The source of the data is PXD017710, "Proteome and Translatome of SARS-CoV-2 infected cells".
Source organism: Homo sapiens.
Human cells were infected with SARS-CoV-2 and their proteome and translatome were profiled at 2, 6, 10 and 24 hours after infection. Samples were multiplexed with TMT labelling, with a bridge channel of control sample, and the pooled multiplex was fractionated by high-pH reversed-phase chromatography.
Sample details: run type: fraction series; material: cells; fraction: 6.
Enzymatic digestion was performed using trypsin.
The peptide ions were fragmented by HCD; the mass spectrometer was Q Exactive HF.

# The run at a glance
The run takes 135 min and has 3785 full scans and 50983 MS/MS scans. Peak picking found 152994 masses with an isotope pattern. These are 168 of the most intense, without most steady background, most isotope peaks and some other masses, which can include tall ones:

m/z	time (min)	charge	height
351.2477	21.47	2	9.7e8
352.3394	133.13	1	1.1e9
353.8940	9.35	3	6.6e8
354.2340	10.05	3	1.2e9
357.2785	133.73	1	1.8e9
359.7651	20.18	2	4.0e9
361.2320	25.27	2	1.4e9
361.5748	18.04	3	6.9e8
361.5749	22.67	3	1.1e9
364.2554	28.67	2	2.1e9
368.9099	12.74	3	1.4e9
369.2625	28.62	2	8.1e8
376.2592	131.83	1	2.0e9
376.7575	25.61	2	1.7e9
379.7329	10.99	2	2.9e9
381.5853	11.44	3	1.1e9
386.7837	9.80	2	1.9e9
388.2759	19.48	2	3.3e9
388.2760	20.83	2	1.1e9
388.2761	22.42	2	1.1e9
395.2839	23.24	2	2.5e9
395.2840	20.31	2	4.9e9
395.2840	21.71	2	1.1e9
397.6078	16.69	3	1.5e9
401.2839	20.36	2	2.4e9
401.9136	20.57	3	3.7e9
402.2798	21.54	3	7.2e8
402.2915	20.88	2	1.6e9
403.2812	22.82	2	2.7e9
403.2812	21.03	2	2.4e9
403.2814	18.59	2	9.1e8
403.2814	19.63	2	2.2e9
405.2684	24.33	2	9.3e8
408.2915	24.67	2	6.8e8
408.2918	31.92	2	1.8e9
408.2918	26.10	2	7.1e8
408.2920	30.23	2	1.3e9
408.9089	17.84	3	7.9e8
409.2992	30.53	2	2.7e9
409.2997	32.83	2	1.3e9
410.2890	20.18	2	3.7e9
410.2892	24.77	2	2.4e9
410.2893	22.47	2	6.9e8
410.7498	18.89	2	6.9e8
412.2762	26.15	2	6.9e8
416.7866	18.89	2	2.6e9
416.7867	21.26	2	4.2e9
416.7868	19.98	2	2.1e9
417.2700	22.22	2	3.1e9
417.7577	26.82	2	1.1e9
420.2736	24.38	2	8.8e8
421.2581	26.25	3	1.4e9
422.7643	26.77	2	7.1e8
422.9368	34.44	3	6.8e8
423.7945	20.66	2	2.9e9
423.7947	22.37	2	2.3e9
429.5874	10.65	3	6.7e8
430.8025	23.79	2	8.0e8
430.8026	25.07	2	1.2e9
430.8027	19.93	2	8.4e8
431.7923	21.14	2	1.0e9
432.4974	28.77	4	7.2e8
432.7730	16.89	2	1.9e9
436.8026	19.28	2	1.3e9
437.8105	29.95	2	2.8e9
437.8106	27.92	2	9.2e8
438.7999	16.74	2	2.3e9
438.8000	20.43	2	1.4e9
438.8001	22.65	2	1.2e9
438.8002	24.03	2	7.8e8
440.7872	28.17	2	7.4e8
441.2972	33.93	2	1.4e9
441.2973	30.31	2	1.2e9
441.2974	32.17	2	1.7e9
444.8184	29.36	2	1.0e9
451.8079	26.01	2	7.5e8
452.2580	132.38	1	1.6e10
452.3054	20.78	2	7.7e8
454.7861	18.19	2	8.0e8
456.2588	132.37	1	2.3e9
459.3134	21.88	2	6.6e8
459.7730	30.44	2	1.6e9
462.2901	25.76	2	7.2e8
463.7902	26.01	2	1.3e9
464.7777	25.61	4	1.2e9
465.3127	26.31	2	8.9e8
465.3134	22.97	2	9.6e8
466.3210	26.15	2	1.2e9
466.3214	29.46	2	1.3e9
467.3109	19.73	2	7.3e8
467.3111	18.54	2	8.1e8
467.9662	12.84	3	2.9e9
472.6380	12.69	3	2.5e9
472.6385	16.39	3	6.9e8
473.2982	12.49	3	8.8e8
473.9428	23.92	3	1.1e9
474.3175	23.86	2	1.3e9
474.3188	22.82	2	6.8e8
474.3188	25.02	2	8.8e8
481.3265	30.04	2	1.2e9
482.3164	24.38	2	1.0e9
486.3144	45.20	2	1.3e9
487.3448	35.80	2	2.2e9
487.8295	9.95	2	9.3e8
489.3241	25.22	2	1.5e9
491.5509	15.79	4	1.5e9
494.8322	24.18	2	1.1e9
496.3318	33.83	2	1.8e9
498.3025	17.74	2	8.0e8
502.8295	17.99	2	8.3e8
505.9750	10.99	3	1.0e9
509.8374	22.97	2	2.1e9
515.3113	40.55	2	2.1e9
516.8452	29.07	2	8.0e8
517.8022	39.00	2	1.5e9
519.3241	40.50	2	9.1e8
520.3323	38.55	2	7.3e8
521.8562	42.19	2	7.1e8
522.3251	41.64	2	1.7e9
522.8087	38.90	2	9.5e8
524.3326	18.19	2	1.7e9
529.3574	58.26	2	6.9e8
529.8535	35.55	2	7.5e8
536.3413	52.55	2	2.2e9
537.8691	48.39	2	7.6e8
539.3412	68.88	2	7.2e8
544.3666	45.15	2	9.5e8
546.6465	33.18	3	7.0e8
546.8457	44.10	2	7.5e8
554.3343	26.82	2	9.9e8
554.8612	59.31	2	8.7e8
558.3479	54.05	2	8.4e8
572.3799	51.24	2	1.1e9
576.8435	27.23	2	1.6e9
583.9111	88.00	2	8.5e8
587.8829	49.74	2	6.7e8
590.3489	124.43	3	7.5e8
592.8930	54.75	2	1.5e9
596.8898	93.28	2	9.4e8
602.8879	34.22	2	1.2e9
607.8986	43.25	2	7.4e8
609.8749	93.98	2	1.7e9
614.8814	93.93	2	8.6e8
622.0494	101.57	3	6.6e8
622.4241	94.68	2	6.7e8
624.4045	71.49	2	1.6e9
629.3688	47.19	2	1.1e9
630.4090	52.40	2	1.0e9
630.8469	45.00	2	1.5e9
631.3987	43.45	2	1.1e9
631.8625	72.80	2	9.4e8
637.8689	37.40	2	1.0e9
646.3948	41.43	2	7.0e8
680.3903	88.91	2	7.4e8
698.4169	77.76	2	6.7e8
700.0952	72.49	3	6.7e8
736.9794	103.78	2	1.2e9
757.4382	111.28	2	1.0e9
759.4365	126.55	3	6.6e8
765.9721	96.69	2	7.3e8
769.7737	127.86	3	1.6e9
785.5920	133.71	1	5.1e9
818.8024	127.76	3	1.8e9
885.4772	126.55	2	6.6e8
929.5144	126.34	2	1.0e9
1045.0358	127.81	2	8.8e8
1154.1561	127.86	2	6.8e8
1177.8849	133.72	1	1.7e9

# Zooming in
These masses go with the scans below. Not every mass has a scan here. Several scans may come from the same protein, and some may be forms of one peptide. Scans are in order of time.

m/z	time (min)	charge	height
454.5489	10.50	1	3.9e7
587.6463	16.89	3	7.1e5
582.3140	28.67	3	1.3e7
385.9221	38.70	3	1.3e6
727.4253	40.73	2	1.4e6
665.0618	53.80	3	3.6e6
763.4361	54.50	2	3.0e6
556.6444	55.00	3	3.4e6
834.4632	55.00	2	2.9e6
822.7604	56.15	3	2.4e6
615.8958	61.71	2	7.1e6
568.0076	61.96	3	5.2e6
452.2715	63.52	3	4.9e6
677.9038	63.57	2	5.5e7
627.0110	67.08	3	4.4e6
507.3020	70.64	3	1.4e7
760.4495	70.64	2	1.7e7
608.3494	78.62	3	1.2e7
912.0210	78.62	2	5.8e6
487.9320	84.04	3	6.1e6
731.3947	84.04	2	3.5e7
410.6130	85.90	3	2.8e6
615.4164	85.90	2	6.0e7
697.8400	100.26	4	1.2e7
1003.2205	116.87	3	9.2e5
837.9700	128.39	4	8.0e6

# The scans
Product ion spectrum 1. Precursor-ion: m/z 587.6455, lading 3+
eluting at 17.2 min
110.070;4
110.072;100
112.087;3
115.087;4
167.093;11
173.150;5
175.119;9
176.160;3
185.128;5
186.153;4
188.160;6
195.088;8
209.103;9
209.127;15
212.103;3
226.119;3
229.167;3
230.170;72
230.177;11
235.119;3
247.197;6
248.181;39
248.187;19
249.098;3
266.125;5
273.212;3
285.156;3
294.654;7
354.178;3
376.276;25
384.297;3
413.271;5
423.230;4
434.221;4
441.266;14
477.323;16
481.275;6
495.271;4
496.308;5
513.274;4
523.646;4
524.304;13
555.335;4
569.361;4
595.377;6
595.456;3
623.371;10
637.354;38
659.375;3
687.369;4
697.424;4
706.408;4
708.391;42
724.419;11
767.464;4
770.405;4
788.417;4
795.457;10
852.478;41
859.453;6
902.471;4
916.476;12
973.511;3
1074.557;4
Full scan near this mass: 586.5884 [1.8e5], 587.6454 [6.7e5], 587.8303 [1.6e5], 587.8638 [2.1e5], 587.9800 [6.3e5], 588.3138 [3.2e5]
Peptide candidates: {"[TMT6plex]-PNM[Oxidation]VTAGHAC[Carbamidomethyl]TK[TMT6plex]": 0.99}
Peak labels: imm H = 110.072, GH-CO internal = 167.093, GH internal = 195.088, HA internal = 209.103, intact tag = 230.170, AGH internal = 266.125, y1 = 376.276, a2 = 413.271, y5++ = 423.230, b2 = 441.266, y2 = 477.323, b3-CH4SO = 524.304, b4-CH4SO = 623.371, y3 = 637.354, a4 = 659.375, b4 = 687.369, y4 = 708.391, b5-CH4SO = 724.419, b5-H2O = 770.405, b5 = 788.417, b6-CH4SO = 795.457, b7-CH4SO = 852.478, b6 = 859.453, y6 = 902.471, b7 = 916.476, y7 = 973.511, y8 = 1074.557

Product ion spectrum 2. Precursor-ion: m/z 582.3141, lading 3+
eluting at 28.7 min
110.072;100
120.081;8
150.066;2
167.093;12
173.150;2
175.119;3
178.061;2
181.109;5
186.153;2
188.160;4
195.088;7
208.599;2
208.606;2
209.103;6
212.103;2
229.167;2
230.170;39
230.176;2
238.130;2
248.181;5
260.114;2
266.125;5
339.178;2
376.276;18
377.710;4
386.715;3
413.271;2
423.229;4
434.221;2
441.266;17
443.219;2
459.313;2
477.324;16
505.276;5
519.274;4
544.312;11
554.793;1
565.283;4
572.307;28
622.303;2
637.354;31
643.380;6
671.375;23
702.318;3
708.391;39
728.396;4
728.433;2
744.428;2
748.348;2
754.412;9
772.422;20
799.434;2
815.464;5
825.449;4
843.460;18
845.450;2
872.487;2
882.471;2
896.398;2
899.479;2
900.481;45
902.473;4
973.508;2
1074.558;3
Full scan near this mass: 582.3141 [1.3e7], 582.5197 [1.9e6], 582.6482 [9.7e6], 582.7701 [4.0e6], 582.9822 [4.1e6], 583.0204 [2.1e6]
Relative to scan 1, this peptide measures about 15.99 Da lighter. Shared peaks include scan 1's y1, y2, y3, y4, y5++, y6, y7 and y8. Moved by the same mass: scan 1's b4 to 671.375, b5 to 772.422, b6 to 843.460, b7 to 900.481.
Peptide candidates: {"[TMT6plex]-PNMVTAGHAC[Carbamidomethyl]TK[TMT6plex]": 0.99}
Peak labels: imm H = 110.072, GH-CO internal = 167.093, HA-CO internal = 181.109, GH internal = 195.088, HA internal = 209.103, intact tag = 230.170, AGH internal = 266.125, y1 = 376.276, a2 = 413.271, y5++ = 423.229, b2 = 441.266, y2-H2O = 459.313, y2 = 477.324, b8++ = 519.274, a3 = 544.312, b9++ = 554.793, b3 = 572.307, y3 = 637.354, a4 = 643.380, b4 = 671.375, y4 = 708.391, a5 = 744.428, b5-H2O = 754.412, b5 = 772.422, a6 = 815.464, b6-H2O = 825.449, b6 = 843.460, y5 = 845.450, a7 = 872.487, b7-H2O = 882.471, b7 = 900.481, y6 = 902.473, y7 = 973.508, y8 = 1074.558

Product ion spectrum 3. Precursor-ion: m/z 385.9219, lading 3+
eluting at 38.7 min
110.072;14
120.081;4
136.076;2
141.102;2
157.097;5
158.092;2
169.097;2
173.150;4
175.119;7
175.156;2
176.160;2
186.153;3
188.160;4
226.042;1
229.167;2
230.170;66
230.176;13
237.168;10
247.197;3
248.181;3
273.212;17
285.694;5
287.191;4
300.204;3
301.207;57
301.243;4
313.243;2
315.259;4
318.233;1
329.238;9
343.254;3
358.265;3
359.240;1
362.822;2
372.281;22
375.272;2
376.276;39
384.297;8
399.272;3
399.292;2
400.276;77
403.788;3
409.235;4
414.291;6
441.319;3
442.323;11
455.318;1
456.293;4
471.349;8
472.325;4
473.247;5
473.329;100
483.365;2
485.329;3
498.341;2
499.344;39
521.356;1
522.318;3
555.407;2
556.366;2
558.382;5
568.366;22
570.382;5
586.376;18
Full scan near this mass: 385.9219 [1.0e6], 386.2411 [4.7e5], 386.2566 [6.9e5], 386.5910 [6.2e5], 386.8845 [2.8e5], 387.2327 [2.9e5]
Peptide candidates: {"[TMT6plex]-AVVSPPK[TMT6plex]": 0.95}
Peak labels: intact tag = 230.170, y2++ = 237.168, a1 = 273.212, y3++ = 285.694, b1 = 301.207, y1-H2O = 358.265, a2 = 372.281, y1 = 376.276, b2 = 400.276, y2-H2O = 455.318, a3 = 471.349, y2 = 473.329, b3 = 499.344, a4 = 558.382, b4-H2O = 568.366, y3 = 570.382, b4 = 586.376

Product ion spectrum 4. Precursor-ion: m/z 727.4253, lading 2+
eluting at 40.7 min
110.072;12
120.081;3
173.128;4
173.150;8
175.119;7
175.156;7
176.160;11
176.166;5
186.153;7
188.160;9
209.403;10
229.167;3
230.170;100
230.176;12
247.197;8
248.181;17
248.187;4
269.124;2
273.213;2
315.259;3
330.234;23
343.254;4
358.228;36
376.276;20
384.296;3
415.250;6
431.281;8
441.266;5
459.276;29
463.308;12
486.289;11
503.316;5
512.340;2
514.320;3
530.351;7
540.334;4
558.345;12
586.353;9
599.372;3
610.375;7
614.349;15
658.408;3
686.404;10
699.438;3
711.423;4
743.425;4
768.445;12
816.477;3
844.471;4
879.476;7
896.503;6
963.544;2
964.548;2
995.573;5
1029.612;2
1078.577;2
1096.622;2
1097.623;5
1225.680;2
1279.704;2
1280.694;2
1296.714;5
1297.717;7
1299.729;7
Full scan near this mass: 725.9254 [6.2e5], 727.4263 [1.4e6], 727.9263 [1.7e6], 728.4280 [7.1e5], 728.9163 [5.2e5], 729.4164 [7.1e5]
Peptide candidates: {"[TMT6plex]-QTVQGTFSK[TMT6plex]": 0.99}
Peak labels: imm F = 120.081, intact tag = 230.170, a1 = 330.234, b1 = 358.228, y1 = 376.276, a2 = 431.281, b2-H2O = 441.266, b2 = 459.276, y2 = 463.308, a3 = 530.351, b3-H2O = 540.334, b3 = 558.345, y3 = 610.375, a4 = 658.408, b4 = 686.404, y4 = 711.423, b5 = 743.425, y5 = 768.445, a6 = 816.477, b6 = 844.471, y6-NH3 = 879.476, y6 = 896.503, y7 = 995.573, b8 = 1078.577, y8 = 1096.622

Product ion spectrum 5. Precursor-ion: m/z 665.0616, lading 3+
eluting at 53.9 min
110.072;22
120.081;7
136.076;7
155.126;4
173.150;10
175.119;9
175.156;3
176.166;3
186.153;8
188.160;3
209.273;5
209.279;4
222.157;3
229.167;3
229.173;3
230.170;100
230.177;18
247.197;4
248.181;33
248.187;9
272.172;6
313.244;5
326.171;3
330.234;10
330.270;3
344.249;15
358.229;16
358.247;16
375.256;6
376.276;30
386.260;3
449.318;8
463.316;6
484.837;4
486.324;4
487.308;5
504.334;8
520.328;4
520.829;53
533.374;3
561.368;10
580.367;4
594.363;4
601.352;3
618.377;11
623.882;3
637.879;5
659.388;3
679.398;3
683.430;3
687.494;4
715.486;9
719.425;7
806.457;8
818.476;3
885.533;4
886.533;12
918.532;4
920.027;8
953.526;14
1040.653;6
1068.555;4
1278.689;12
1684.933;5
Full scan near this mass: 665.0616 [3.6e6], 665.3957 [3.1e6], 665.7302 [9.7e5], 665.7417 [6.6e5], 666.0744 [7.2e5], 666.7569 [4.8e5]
Peptide candidates: {"[TMT6plex]-QK[TMT6plex]PLDFSTNQK[TMT6plex]": 0.99}
Peak labels: imm F = 120.081, intact tag = 230.170, PLD internal = 326.171, a1 = 330.234, b1 = 358.229, b2++ = 358.247, y1 = 376.276, b4++ = 463.316, y2-H2O = 486.324, y2-NH3 = 487.308, y2 = 504.334, b5++ = 520.829, b6++ = 594.363, y3-NH3 = 601.352, y3 = 618.377, b7++ = 637.879, prec-NH3+++ = 659.388, b8-H2O++ = 679.398, K[TMT6plex]PLD internal = 683.430, a2 = 687.494, b2 = 715.486, y4 = 719.425, y5 = 806.457, y10++ = 818.476, y6 = 953.526, b5 = 1040.653, y7 = 1068.555, y9 = 1278.689

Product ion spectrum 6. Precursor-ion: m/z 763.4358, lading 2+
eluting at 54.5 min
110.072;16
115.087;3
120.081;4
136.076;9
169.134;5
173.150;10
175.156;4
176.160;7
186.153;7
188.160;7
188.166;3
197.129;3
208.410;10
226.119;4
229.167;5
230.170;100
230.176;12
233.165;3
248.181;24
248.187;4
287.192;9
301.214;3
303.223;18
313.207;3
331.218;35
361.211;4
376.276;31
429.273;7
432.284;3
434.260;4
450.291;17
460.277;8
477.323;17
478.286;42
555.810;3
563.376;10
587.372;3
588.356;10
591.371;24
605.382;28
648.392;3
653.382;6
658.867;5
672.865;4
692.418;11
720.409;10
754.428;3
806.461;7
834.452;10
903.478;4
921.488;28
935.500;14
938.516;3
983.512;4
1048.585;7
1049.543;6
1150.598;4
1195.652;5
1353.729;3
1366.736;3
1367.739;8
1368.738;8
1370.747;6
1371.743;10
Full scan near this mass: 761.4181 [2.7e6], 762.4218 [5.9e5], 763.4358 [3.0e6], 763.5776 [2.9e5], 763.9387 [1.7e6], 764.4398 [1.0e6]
Peptide candidates: {"[TMT6plex]-TFLTNDQTK[TMT6plex]": 0.99}
Peak labels: imm F = 120.081, intact tag = 230.170, a1 = 303.223, b1 = 331.218, y1 = 376.276, a2 = 450.291, b2-H2O = 460.277, y2 = 477.323, b2 = 478.286, a3 = 563.376, y3-H2O = 587.372, y3-NH3 = 588.356, b3 = 591.371, y3 = 605.382, b4 = 692.418, y4 = 720.409, prec-H2O++ = 754.428, b5 = 806.461, y5 = 834.452, b6-H2O = 903.478, b6 = 921.488, y6 = 935.500, y7 = 1048.585, b7 = 1049.543, b8 = 1150.598, y8 = 1195.652

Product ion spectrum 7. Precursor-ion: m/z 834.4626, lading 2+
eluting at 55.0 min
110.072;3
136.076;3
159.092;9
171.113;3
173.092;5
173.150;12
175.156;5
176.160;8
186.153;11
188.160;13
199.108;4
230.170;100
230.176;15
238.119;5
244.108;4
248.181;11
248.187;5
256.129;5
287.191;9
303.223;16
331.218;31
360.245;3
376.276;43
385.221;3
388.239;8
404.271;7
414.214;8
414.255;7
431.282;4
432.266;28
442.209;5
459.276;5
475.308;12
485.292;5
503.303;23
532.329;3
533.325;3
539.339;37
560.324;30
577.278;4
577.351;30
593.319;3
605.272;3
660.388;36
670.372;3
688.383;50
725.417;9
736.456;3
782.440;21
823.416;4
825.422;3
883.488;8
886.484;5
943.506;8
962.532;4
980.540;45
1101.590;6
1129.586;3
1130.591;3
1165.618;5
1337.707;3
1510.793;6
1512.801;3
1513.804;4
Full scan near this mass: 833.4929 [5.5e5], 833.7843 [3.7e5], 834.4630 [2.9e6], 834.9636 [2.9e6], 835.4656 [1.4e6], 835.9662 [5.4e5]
Peptide candidates: {"[TMT6plex]-TTAGQPTGWYK[TMT6plex]": 0.99}
Peak labels: imm Y = 136.076, imm W = 159.092, PT-CO internal = 171.113, TA internal = 173.092, PT internal = 199.108, intact tag = 230.170, PTG-H2O internal = 238.119, GW internal = 244.108, PTG internal = 256.129, a1 = 303.223, b1 = 331.218, y1 = 376.276, a2 = 404.271, b2-H2O = 414.255, b2 = 432.266, PTGW internal = 442.209, a3 = 475.308, b3-H2O = 485.292, b3 = 503.303, a4 = 532.329, y2 = 539.339, b4 = 560.324, PTGWY internal = 605.272, a5 = 660.388, b5-H2O = 670.372, b5 = 688.383, y3 = 725.417, y4 = 782.440, y5 = 883.488, b7 = 886.484, b8 = 943.506, y6-H2O = 962.532, y6 = 980.540, a9 = 1101.590, b9 = 1129.586, b9 iso1 = 1130.591, y8 = 1165.618, y10 = 1337.707

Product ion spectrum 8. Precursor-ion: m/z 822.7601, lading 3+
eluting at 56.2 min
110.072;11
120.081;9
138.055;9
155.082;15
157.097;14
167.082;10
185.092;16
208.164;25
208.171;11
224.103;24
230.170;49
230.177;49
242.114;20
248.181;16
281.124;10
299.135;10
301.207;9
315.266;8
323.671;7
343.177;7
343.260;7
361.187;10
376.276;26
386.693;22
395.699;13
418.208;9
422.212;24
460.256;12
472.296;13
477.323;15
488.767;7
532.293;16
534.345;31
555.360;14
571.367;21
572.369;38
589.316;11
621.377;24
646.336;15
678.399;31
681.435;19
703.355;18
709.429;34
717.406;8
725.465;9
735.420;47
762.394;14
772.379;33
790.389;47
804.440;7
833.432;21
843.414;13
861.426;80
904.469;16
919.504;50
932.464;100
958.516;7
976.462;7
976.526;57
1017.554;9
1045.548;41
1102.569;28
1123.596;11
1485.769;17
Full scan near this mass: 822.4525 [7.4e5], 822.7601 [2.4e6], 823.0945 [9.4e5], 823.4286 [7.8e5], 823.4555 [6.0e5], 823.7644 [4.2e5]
Peptide candidates: {"[TMT6plex]-ASGSGGGSAALGPSGFGPSGGSGTK[TMT6plex]": 0.99}
Peak labels: imm F = 120.081, GP internal = 155.082, PS-CO internal = 157.097, PS-H2O internal = 167.082, PS internal = 185.092, GPS-H2O internal = 224.103, intact tag = 230.170, GPS internal = 242.114, GPSG internal = 299.135, b1 = 301.207, y1 = 376.276, y8++ = 460.256, y2 = 477.323, y9++ = 488.767, b4 = 532.293, y3 = 534.345, b5 = 589.316, y4 = 621.377, b6 = 646.336, y5 = 678.399, b7 = 703.355, y6-H2O = 717.406, y6 = 735.420, a8 = 762.394, b8-H2O = 772.379, b8 = 790.389, y7-H2O = 804.440, a9 = 833.432, b9-H2O = 843.414, b9 = 861.426, a10 = 904.469, y8 = 919.504, b10 = 932.464, y9-H2O = 958.516, y9 = 976.526, a11 = 1017.554, b11 = 1045.548, b12 = 1102.569, y10 = 1123.596

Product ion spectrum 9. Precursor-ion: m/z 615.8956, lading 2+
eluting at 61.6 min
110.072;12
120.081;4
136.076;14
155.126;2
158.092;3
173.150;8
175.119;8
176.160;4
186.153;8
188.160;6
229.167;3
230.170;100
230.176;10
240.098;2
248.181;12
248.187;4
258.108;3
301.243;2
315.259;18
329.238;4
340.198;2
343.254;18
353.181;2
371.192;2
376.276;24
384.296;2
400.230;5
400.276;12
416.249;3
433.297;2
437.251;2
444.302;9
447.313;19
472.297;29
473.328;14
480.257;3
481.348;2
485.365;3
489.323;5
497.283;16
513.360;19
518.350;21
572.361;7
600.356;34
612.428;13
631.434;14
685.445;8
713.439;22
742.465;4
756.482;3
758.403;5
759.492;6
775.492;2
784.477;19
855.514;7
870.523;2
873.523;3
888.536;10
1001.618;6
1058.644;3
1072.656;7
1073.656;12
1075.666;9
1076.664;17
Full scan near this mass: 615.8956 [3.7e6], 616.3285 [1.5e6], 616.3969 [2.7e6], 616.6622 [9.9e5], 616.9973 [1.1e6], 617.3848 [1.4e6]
Peptide candidates: {"[TMT6plex]-LEQLAAK[TMT6plex]": 0.99}
Peak labels: intact tag = 230.170, EQ-H2O internal = 240.098, EQ internal = 258.108, a1 = 315.259, b1 = 343.254, EQL-H2O internal = 353.181, EQL internal = 371.192, y1 = 376.276, a2 = 444.302, y2 = 447.313, b2 = 472.297, y3 = 518.350, a3 = 572.361, b3 = 600.356, y4 = 631.434, a4 = 685.445, b4 = 713.439, y5-NH3 = 742.465, a5 = 756.482, y5 = 759.492, b5 = 784.477, b6 = 855.514, y6-H2O = 870.523, y6 = 888.536
Likely co-fragmented peptide: [TMT6plex]-VALVYGQM[Oxidation]NEPPGAR [z=3] - y1 = 175.119, y4 = 400.230, b2 = 400.276, y5 = 497.283, b3 = 513.360, b4 = 612.428, b5 = 775.492

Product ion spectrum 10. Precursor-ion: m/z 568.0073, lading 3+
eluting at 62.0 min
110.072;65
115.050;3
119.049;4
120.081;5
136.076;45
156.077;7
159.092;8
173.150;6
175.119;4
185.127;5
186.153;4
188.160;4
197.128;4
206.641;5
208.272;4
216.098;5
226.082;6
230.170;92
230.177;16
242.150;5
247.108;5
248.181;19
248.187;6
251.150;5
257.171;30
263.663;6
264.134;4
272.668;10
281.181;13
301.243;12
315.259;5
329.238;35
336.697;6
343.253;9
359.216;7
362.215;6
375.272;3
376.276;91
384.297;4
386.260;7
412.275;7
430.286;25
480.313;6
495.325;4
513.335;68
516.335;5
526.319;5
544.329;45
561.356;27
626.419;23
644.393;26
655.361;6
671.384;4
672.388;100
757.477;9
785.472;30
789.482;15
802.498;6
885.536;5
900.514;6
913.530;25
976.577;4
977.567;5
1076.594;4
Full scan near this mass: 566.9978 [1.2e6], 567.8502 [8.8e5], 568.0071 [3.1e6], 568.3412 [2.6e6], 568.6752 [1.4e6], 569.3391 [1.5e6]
Peptide candidates: {"[TMT6plex]-VTNQLQYLHK[TMT6plex]": 0.99}
Peak labels: imm H = 110.072, imm Y = 136.076, TN internal = 216.098, intact tag = 230.170, QL internal = 242.150, LH internal = 251.150, y2++ = 257.171, a1 = 301.243, b1 = 329.238, y1 = 376.276, b2-H2O = 412.275, b2 = 430.286, y2-H2O = 495.325, y2 = 513.335, a3 = 516.335, b3-H2O = 526.319, b3 = 544.329, y3 = 626.419, a4 = 644.393, b4-NH3 = 655.361, b4 = 672.388, a5 = 757.477, b5 = 785.472, y4 = 789.482, a6 = 885.536, y5-NH3 = 900.514, b6 = 913.530, b7 = 1076.594

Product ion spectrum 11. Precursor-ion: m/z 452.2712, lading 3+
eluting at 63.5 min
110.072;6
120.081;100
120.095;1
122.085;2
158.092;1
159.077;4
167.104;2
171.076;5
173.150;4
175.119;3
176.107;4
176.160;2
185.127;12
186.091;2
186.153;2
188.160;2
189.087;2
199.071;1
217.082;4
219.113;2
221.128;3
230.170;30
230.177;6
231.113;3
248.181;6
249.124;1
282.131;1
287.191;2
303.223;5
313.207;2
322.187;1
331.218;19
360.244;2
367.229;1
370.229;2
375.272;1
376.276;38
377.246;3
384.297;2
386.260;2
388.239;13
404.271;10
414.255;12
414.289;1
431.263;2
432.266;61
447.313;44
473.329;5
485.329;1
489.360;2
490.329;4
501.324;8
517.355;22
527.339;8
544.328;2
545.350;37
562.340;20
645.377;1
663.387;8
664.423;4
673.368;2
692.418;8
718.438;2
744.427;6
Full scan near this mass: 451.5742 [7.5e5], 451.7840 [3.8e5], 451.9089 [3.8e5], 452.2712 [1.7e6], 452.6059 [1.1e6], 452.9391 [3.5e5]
Peptide candidates: {"[TMT6plex]-TTIFTDAK[TMT6plex]": 0.99}
Peak labels: imm F = 120.081, TD-CO internal = 189.087, TD-H2O internal = 199.071, TD internal = 217.082, FT-CO internal = 221.128, intact tag = 230.170, FT-H2O internal = 231.113, FT internal = 249.124, a1 = 303.223, b1 = 331.218, y1 = 376.276, a2 = 404.271, b2-H2O = 414.255, b2 = 432.266, y2 = 447.313, a3 = 517.355, b3-H2O = 527.339, y3-H2O = 544.328, b3 = 545.350, y3 = 562.340, y4-H2O = 645.377, y4 = 663.387, a4 = 664.423, b4 = 692.418

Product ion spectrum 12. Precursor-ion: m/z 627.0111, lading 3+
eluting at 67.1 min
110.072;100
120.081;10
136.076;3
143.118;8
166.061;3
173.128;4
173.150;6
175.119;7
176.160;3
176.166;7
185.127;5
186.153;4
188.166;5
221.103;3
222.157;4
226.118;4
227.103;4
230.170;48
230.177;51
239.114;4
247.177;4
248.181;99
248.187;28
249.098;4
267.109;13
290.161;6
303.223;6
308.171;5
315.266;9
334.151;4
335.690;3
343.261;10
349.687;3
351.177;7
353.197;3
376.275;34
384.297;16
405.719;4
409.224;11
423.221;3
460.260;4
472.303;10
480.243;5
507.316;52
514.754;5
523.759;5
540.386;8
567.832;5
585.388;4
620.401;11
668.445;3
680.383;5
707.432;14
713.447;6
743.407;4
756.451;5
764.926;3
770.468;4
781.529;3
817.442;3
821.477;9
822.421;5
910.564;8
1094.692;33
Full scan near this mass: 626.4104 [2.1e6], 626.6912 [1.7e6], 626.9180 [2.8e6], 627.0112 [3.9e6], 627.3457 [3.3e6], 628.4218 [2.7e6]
Peptide candidates: no confident match

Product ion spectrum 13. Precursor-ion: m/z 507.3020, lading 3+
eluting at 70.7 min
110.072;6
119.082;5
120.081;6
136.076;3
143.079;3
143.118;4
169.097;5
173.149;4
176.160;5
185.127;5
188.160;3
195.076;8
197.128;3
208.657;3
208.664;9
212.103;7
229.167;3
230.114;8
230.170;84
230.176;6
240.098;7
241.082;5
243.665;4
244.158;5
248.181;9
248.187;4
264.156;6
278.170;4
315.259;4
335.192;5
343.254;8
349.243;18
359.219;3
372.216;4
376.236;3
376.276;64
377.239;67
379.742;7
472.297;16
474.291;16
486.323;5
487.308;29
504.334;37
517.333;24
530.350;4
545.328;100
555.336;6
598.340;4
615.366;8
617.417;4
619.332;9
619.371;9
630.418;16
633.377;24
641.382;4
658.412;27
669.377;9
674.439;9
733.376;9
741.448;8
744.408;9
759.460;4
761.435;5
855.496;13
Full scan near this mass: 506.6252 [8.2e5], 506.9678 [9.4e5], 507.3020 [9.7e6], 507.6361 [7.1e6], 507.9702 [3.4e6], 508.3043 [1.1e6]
Peptide candidates: {"[TMT6plex]-FPALTQEQK[TMT6plex]": 0.99}
Peak labels: imm F = 120.081, PA internal = 169.097, AL internal = 185.127, TQ-H2O internal = 212.103, TQ internal = 230.114, intact tag = 230.170, y2-NH3++ = 244.158, a1 = 349.243, y4-H2O++ = 372.216, y1 = 376.276, b1 = 377.239, b2 = 474.291, y2-H2O = 486.323, y2-NH3 = 487.308, y2 = 504.334, a3 = 517.333, b3 = 545.328, y3-H2O = 615.366, a4 = 630.418, y3 = 633.377, b4 = 658.412, b5-H2O = 741.448, y4-NH3 = 744.408, b5 = 759.460, y4 = 761.435

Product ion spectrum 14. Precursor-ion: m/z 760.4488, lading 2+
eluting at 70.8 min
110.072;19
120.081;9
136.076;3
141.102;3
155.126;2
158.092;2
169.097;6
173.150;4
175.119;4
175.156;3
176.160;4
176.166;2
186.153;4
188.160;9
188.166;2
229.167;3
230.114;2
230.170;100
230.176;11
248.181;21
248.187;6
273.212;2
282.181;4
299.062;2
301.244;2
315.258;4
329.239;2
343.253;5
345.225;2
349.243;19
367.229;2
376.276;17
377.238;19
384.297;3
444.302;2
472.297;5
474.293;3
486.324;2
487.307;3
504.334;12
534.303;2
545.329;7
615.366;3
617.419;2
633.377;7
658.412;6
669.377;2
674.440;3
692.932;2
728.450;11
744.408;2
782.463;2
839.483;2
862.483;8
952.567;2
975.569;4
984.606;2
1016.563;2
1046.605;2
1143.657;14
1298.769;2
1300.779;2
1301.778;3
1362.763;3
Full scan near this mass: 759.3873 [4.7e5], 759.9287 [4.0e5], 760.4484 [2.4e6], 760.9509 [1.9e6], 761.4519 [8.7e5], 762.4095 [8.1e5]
Same neutral mass as scan 13, in a different charge state and at about the same time. The peaks in common include that scan's b1, b2, b3, b4, y1, y2 and y3.
Peptide candidates: {"[TMT6plex]-FPALTQEQK[TMT6plex]": 0.99}
Peak labels: imm F = 120.081, intact tag = 230.170, PAL internal = 282.181, a1 = 349.243, y1 = 376.276, b1 = 377.238, b2 = 474.293, y2-H2O = 486.324, y2-NH3 = 487.307, y2 = 504.334, b3 = 545.329, y3-H2O = 615.366, y3 = 633.377, b4 = 658.412, y4-NH3 = 744.408, y5 = 862.483, y6 = 975.569, b7 = 1016.563, y7 = 1046.605, y8 = 1143.657

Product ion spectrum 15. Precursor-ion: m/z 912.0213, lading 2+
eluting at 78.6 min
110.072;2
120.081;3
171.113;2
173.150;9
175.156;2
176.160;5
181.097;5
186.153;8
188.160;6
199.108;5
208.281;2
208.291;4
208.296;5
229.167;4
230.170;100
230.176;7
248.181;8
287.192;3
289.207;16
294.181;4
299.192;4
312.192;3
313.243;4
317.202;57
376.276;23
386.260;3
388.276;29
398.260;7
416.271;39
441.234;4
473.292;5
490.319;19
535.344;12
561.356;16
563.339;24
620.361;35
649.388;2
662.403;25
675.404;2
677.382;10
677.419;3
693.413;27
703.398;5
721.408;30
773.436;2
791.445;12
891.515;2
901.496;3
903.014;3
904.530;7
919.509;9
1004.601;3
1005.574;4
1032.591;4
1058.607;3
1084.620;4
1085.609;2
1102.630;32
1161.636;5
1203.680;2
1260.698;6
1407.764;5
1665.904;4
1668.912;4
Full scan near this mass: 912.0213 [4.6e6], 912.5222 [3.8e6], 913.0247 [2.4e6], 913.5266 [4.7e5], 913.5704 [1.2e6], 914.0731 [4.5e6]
Peptide candidates: {"[TMT6plex]-SVFGTPTLETANK[TMT6plex]": 0.99}
Peak labels: imm F = 120.081, TP-CO internal = 171.113, TP-H2O internal = 181.097, TP internal = 199.108, intact tag = 230.170, a1 = 289.207, PTL-H2O internal = 294.181, PTL internal = 312.192, b1 = 317.202, y1 = 376.276, a2 = 388.276, b2-H2O = 398.260, b2 = 416.271, PTLE internal = 441.234, y2-NH3 = 473.292, y2 = 490.319, a3 = 535.344, y3 = 561.356, b3 = 563.339, b4 = 620.361, y4 = 662.403, a5 = 693.413, b5-H2O = 703.398, b5 = 721.408, y5-H2O = 773.436, y5 = 791.445, a7 = 891.515, b7-H2O = 901.496, prec-H2O++ = 903.014, y6 = 904.530, b7 = 919.509, a8 = 1004.601, y7 = 1005.574, b8 = 1032.591, y8-H2O = 1084.620, y8-NH3 = 1085.609, y8 = 1102.630, b9 = 1161.636, y9 = 1203.680, y10 = 1260.698, y11 = 1407.764

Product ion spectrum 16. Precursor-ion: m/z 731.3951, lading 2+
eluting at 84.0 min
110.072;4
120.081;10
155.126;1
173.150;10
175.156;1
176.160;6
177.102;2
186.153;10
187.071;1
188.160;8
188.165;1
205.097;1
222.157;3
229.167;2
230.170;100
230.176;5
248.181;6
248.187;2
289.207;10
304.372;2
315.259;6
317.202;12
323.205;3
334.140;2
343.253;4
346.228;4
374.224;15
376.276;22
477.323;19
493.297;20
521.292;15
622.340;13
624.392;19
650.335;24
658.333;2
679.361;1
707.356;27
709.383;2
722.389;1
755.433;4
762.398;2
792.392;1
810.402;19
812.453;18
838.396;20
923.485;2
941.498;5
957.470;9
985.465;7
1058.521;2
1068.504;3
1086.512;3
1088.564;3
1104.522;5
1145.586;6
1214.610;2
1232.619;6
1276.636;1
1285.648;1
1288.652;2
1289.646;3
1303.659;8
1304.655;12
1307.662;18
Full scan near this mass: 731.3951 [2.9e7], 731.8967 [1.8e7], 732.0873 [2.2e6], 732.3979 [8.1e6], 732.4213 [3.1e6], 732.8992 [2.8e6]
Peptide candidates: {"[TMT6plex]-SGFEGMFTK[TMT6plex]": 0.99}
Peak labels: imm F = 120.081, GF-CO internal = 177.102, EG internal = 187.071, GF internal = 205.097, intact tag = 230.170, a1 = 289.207, b1 = 317.202, GFE internal = 334.140, a2 = 346.228, b2 = 374.224, y1 = 376.276, y2 = 477.323, a3 = 493.297, b3 = 521.292, a4 = 622.340, y3 = 624.392, b4 = 650.335, a5 = 679.361, b5 = 707.356, prec-H2O++ = 722.389, y4 = 755.433, a6 = 810.402, y5 = 812.453, b6 = 838.396, y6-H2O = 923.485, y6 = 941.498, a7 = 957.470, b7 = 985.465, a8 = 1058.521, b8-H2O = 1068.504, b8 = 1086.512, y7 = 1088.564, y8 = 1145.586

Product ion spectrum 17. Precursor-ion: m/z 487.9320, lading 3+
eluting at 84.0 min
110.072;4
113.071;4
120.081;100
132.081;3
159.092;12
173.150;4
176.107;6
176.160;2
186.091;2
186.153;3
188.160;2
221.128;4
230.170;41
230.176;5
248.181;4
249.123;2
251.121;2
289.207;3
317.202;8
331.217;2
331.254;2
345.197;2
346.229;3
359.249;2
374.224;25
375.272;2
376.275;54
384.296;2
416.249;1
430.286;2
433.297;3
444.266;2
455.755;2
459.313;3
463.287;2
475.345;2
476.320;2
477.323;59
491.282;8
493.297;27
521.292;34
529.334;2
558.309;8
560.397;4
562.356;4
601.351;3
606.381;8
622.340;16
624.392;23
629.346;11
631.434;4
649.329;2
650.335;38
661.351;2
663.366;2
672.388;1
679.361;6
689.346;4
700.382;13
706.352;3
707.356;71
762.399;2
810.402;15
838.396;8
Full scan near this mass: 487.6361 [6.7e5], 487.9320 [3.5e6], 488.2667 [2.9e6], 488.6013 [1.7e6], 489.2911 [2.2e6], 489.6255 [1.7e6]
The same neutral mass as scan 16, at another charge and at about the same time. Recurring here: scan 16's b2, b3, b4, b5, b6, y1, y2 and y3.
Peptide candidates: {"[TMT6plex]-SGFEGMFTK[TMT6plex]": 0.99}
Peak labels: imm F = 120.081, FT-CO internal = 221.128, intact tag = 230.170, FT internal = 249.123, a1 = 289.207, b1 = 317.202, a2 = 346.229, y1-NH3 = 359.249, b2 = 374.224, y1 = 376.275, y2-H2O = 459.313, y2 = 477.323, a3 = 493.297, b3 = 521.292, y3-H2O = 606.381, a4 = 622.340, y3 = 624.392, b4 = 650.335, a5 = 679.361, b5-H2O = 689.346, b5 = 707.356, a6 = 810.402, b6 = 838.396

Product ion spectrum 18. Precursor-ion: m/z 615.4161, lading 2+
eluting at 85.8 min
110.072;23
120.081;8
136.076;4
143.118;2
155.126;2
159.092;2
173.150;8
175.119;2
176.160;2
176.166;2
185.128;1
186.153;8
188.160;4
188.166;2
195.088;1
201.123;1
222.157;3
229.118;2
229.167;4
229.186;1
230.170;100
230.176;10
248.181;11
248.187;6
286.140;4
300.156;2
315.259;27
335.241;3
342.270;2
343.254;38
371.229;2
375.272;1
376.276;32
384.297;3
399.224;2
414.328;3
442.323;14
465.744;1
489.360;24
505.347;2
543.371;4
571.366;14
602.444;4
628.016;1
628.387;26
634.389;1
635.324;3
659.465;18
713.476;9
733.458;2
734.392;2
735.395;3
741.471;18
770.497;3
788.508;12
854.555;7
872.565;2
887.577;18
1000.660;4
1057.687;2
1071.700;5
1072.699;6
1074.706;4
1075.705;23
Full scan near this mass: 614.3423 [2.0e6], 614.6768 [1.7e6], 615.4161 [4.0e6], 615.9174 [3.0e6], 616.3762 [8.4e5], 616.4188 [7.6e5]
Peptide candidates: {"[TMT6plex]-IVEGILK[TMT6plex]": 0.99}
Peak labels: VE-CO internal = 201.123, VE internal = 229.118, intact tag = 230.170, VEG internal = 286.140, EGI internal = 300.156, a1 = 315.259, b1 = 343.254, y1 = 376.276, VEGI internal = 399.224, a2 = 414.328, b2 = 442.323, y2 = 489.360, a3 = 543.371, b3 = 571.366, y3 = 602.444, b4 = 628.387, y4 = 659.465, a5 = 713.476, b5 = 741.471, y5-H2O = 770.497, y5 = 788.508, b6 = 854.555, y6 = 887.577

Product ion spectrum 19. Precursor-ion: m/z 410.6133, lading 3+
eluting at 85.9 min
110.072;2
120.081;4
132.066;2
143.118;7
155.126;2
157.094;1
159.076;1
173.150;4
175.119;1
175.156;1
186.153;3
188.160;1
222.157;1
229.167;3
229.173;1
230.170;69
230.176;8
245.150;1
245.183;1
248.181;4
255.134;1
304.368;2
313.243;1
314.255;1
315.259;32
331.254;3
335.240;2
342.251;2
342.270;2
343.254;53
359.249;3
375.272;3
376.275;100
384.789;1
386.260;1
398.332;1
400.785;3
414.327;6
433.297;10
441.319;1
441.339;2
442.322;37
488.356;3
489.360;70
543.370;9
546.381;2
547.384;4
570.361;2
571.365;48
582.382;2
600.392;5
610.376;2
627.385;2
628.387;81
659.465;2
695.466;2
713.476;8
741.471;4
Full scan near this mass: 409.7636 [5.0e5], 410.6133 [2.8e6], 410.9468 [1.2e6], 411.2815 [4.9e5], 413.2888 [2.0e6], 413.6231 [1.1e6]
The same neutral mass as scan 18, in a different charge state and at about the same time. Recurring here: scan 18's b1, b2, b3, b4, b5, y1, y2 and y4.
Peptide candidates: {"[TMT6plex]-IVEGILK[TMT6plex]": 0.95}
Peak labels: intact tag = 230.170, y2++ = 245.183, a1 = 315.259, b1 = 343.254, y1-NH3 = 359.249, y1 = 376.275, a2 = 414.327, b2 = 442.322, y2 = 489.360, a3 = 543.370, b3 = 571.365, a4 = 600.392, b4-H2O = 610.376, b4 = 628.387, y4 = 659.465, a5 = 713.476, b5 = 741.471

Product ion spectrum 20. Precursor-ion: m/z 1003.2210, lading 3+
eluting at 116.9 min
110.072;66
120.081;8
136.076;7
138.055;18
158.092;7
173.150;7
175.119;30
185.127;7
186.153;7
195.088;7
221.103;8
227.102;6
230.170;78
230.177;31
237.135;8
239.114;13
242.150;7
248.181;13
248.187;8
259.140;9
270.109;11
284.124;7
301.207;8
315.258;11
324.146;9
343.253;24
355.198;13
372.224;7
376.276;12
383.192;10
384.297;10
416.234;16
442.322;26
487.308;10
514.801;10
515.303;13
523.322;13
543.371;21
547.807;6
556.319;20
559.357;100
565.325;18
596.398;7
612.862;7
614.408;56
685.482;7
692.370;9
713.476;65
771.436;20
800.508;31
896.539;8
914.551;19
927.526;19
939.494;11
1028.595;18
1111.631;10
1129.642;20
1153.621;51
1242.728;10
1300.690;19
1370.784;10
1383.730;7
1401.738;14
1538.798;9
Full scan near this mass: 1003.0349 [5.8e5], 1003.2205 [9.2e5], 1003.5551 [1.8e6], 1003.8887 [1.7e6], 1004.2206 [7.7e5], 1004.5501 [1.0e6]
Peptide candidates: {"[TMT6plex]-LVTAVSNNTIQVHTFPEGVPDGILTR": 0.99}
Peak labels: imm H = 110.072, imm F = 120.081, y1-NH3 = 158.092, y1 = 175.119, HT-H2O internal = 221.103, PE internal = 227.102, intact tag = 230.170, VH internal = 237.135, HT internal = 239.114, IQ internal = 242.150, y2-NH3 = 259.140, PDG internal = 270.109, PEG internal = 284.124, a1 = 315.258, b1 = 343.253, y3-NH3 = 372.224, PEGV internal = 383.192, b2 = 442.322, b3 = 543.371, y5 = 559.357, b4-H2O = 596.398, b4 = 614.408, a5 = 685.482, y13-H2O++ = 692.370, b5 = 713.476, y7 = 771.436, b6 = 800.508, b7-H2O = 896.539, b7 = 914.551, y9 = 927.526, b8 = 1028.595, b9-H2O = 1111.631, b9 = 1129.642, y11 = 1153.621, b10 = 1242.728, y12 = 1300.690, b11 = 1370.784, y13-H2O = 1383.730, y13 = 1401.738, y14 = 1538.798

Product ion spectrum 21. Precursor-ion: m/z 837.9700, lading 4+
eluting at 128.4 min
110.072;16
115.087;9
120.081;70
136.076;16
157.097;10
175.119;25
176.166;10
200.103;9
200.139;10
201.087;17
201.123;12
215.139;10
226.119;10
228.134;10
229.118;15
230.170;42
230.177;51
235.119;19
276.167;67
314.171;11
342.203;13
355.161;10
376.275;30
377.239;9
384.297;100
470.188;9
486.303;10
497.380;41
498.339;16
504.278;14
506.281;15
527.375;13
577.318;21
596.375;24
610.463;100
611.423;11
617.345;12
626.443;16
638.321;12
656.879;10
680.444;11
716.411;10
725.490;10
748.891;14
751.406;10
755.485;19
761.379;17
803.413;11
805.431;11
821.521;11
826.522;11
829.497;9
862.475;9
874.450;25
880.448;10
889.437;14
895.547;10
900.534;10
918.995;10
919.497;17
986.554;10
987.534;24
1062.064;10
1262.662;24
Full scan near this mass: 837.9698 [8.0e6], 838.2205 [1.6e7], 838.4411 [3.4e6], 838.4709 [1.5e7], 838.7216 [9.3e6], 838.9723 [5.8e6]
Peptide candidates: {"[TMT6plex]-LLAVEAC[Carbamidomethyl]VNIAQLLPQEDLEALVMPTLR": 0.90}
Peak labels: y1 = 175.119, intact tag = 230.170, y4 = 486.303, y9-H2O++ = 506.281, b3 = 527.375, y5 = 617.345, b4 = 626.443, y6 = 716.411, y13-H2O++ = 748.891, b5 = 755.485, b6 = 826.522, y7 = 829.497, y8 = 900.534, b7 = 986.554

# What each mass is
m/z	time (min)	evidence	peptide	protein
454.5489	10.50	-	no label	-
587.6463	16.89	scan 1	[TMT6plex]-PNM[Oxidation]VTAGHAC[Carbamidomethyl]TK[TMT6plex]	ALDOB
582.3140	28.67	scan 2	[TMT6plex]-PNMVTAGHAC[Carbamidomethyl]TK[TMT6plex]	ALDOB
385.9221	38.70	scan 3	[TMT6plex]-AVVSPPK[TMT6plex]	RANBP2 (or a close relative)
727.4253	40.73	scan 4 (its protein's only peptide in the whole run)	[TMT6plex]-QTVQGTFSK[TMT6plex]	C6orf132 (rests on one peptide)
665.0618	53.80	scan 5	[TMT6plex]-QK[TMT6plex]PLDFSTNQK[TMT6plex]	WDHD1
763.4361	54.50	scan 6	[TMT6plex]-TFLTNDQTK[TMT6plex]	RANBP2 (or a close relative)
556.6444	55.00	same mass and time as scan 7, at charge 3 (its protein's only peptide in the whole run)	[TMT6plex]-TTAGQPTGWYK[TMT6plex]	SGSH (rests on one peptide)
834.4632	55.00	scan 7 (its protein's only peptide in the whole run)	[TMT6plex]-TTAGQPTGWYK[TMT6plex]	SGSH (rests on one peptide)
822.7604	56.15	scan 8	[TMT6plex]-ASGSGGGSAALGPSGFGPSGGSGTK[TMT6plex]	BRD2
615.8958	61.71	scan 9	[TMT6plex]-LEQLAAK[TMT6plex]	RANBP2
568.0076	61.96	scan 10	[TMT6plex]-VTNQLQYLHK[TMT6plex]	BRD2
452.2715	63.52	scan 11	[TMT6plex]-TTIFTDAK[TMT6plex]	ELOB
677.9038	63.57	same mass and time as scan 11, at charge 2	[TMT6plex]-TTIFTDAK[TMT6plex]	ELOB
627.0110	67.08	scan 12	no label	-
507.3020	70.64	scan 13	[TMT6plex]-FPALTQEQK[TMT6plex]	ALDOB
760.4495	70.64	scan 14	[TMT6plex]-FPALTQEQK[TMT6plex]	ALDOB
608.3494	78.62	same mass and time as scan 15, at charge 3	[TMT6plex]-SVFGTPTLETANK[TMT6plex]	RANBP2
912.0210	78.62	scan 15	[TMT6plex]-SVFGTPTLETANK[TMT6plex]	RANBP2
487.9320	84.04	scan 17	[TMT6plex]-SGFEGMFTK[TMT6plex]	RANBP2
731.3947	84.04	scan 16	[TMT6plex]-SGFEGMFTK[TMT6plex]	RANBP2
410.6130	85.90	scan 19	[TMT6plex]-IVEGILK[TMT6plex]	ELOB
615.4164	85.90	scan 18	[TMT6plex]-IVEGILK[TMT6plex]	ELOB
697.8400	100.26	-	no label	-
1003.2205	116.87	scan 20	[TMT6plex]-LVTAVSNNTIQVHTFPEGVPDGILTR	WDHD1
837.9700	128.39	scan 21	[TMT6plex]-LLAVEAC[Carbamidomethyl]VNIAQLLPQEDLEALVMPTLR	PPP2R1A

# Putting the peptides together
- Scans 1, 2, 13 and 14: 2 peptides of Fructose-bisphosphate aldolase B (ALDOB, P05062). These scans cover residues 5-13 and 231-242 of its 364 residues.
- Scans 3, 6, 9, 15, 16 and 17: 5 peptides of E3 SUMO-protein ligase RanBP2 (RANBP2, P49792). These scans cover residues 1140-1152, 1597-1605, 2119-2125, 2182-2190 and 2507-2513 of its 3224 residues. 2 of the peptides could also come from a close relative.
- Scans 5 and 20: 2 peptides of WD repeat and HMG-box DNA-binding protein 1 (WDHD1, O75717). These scans cover residues 67-92 and 1110-1120 of its 1129 residues.
- Scans 8 and 10: 2 peptides of Bromodomain-containing protein 2 (BRD2, P25440). These scans cover residues 75-84 and 590-614 of its 801 residues.
- Scans 11, 18 and 19: 2 peptides of Elongin-B (ELOB, Q15370). These scans cover residues 12-19 and 30-36 of its 118 residues.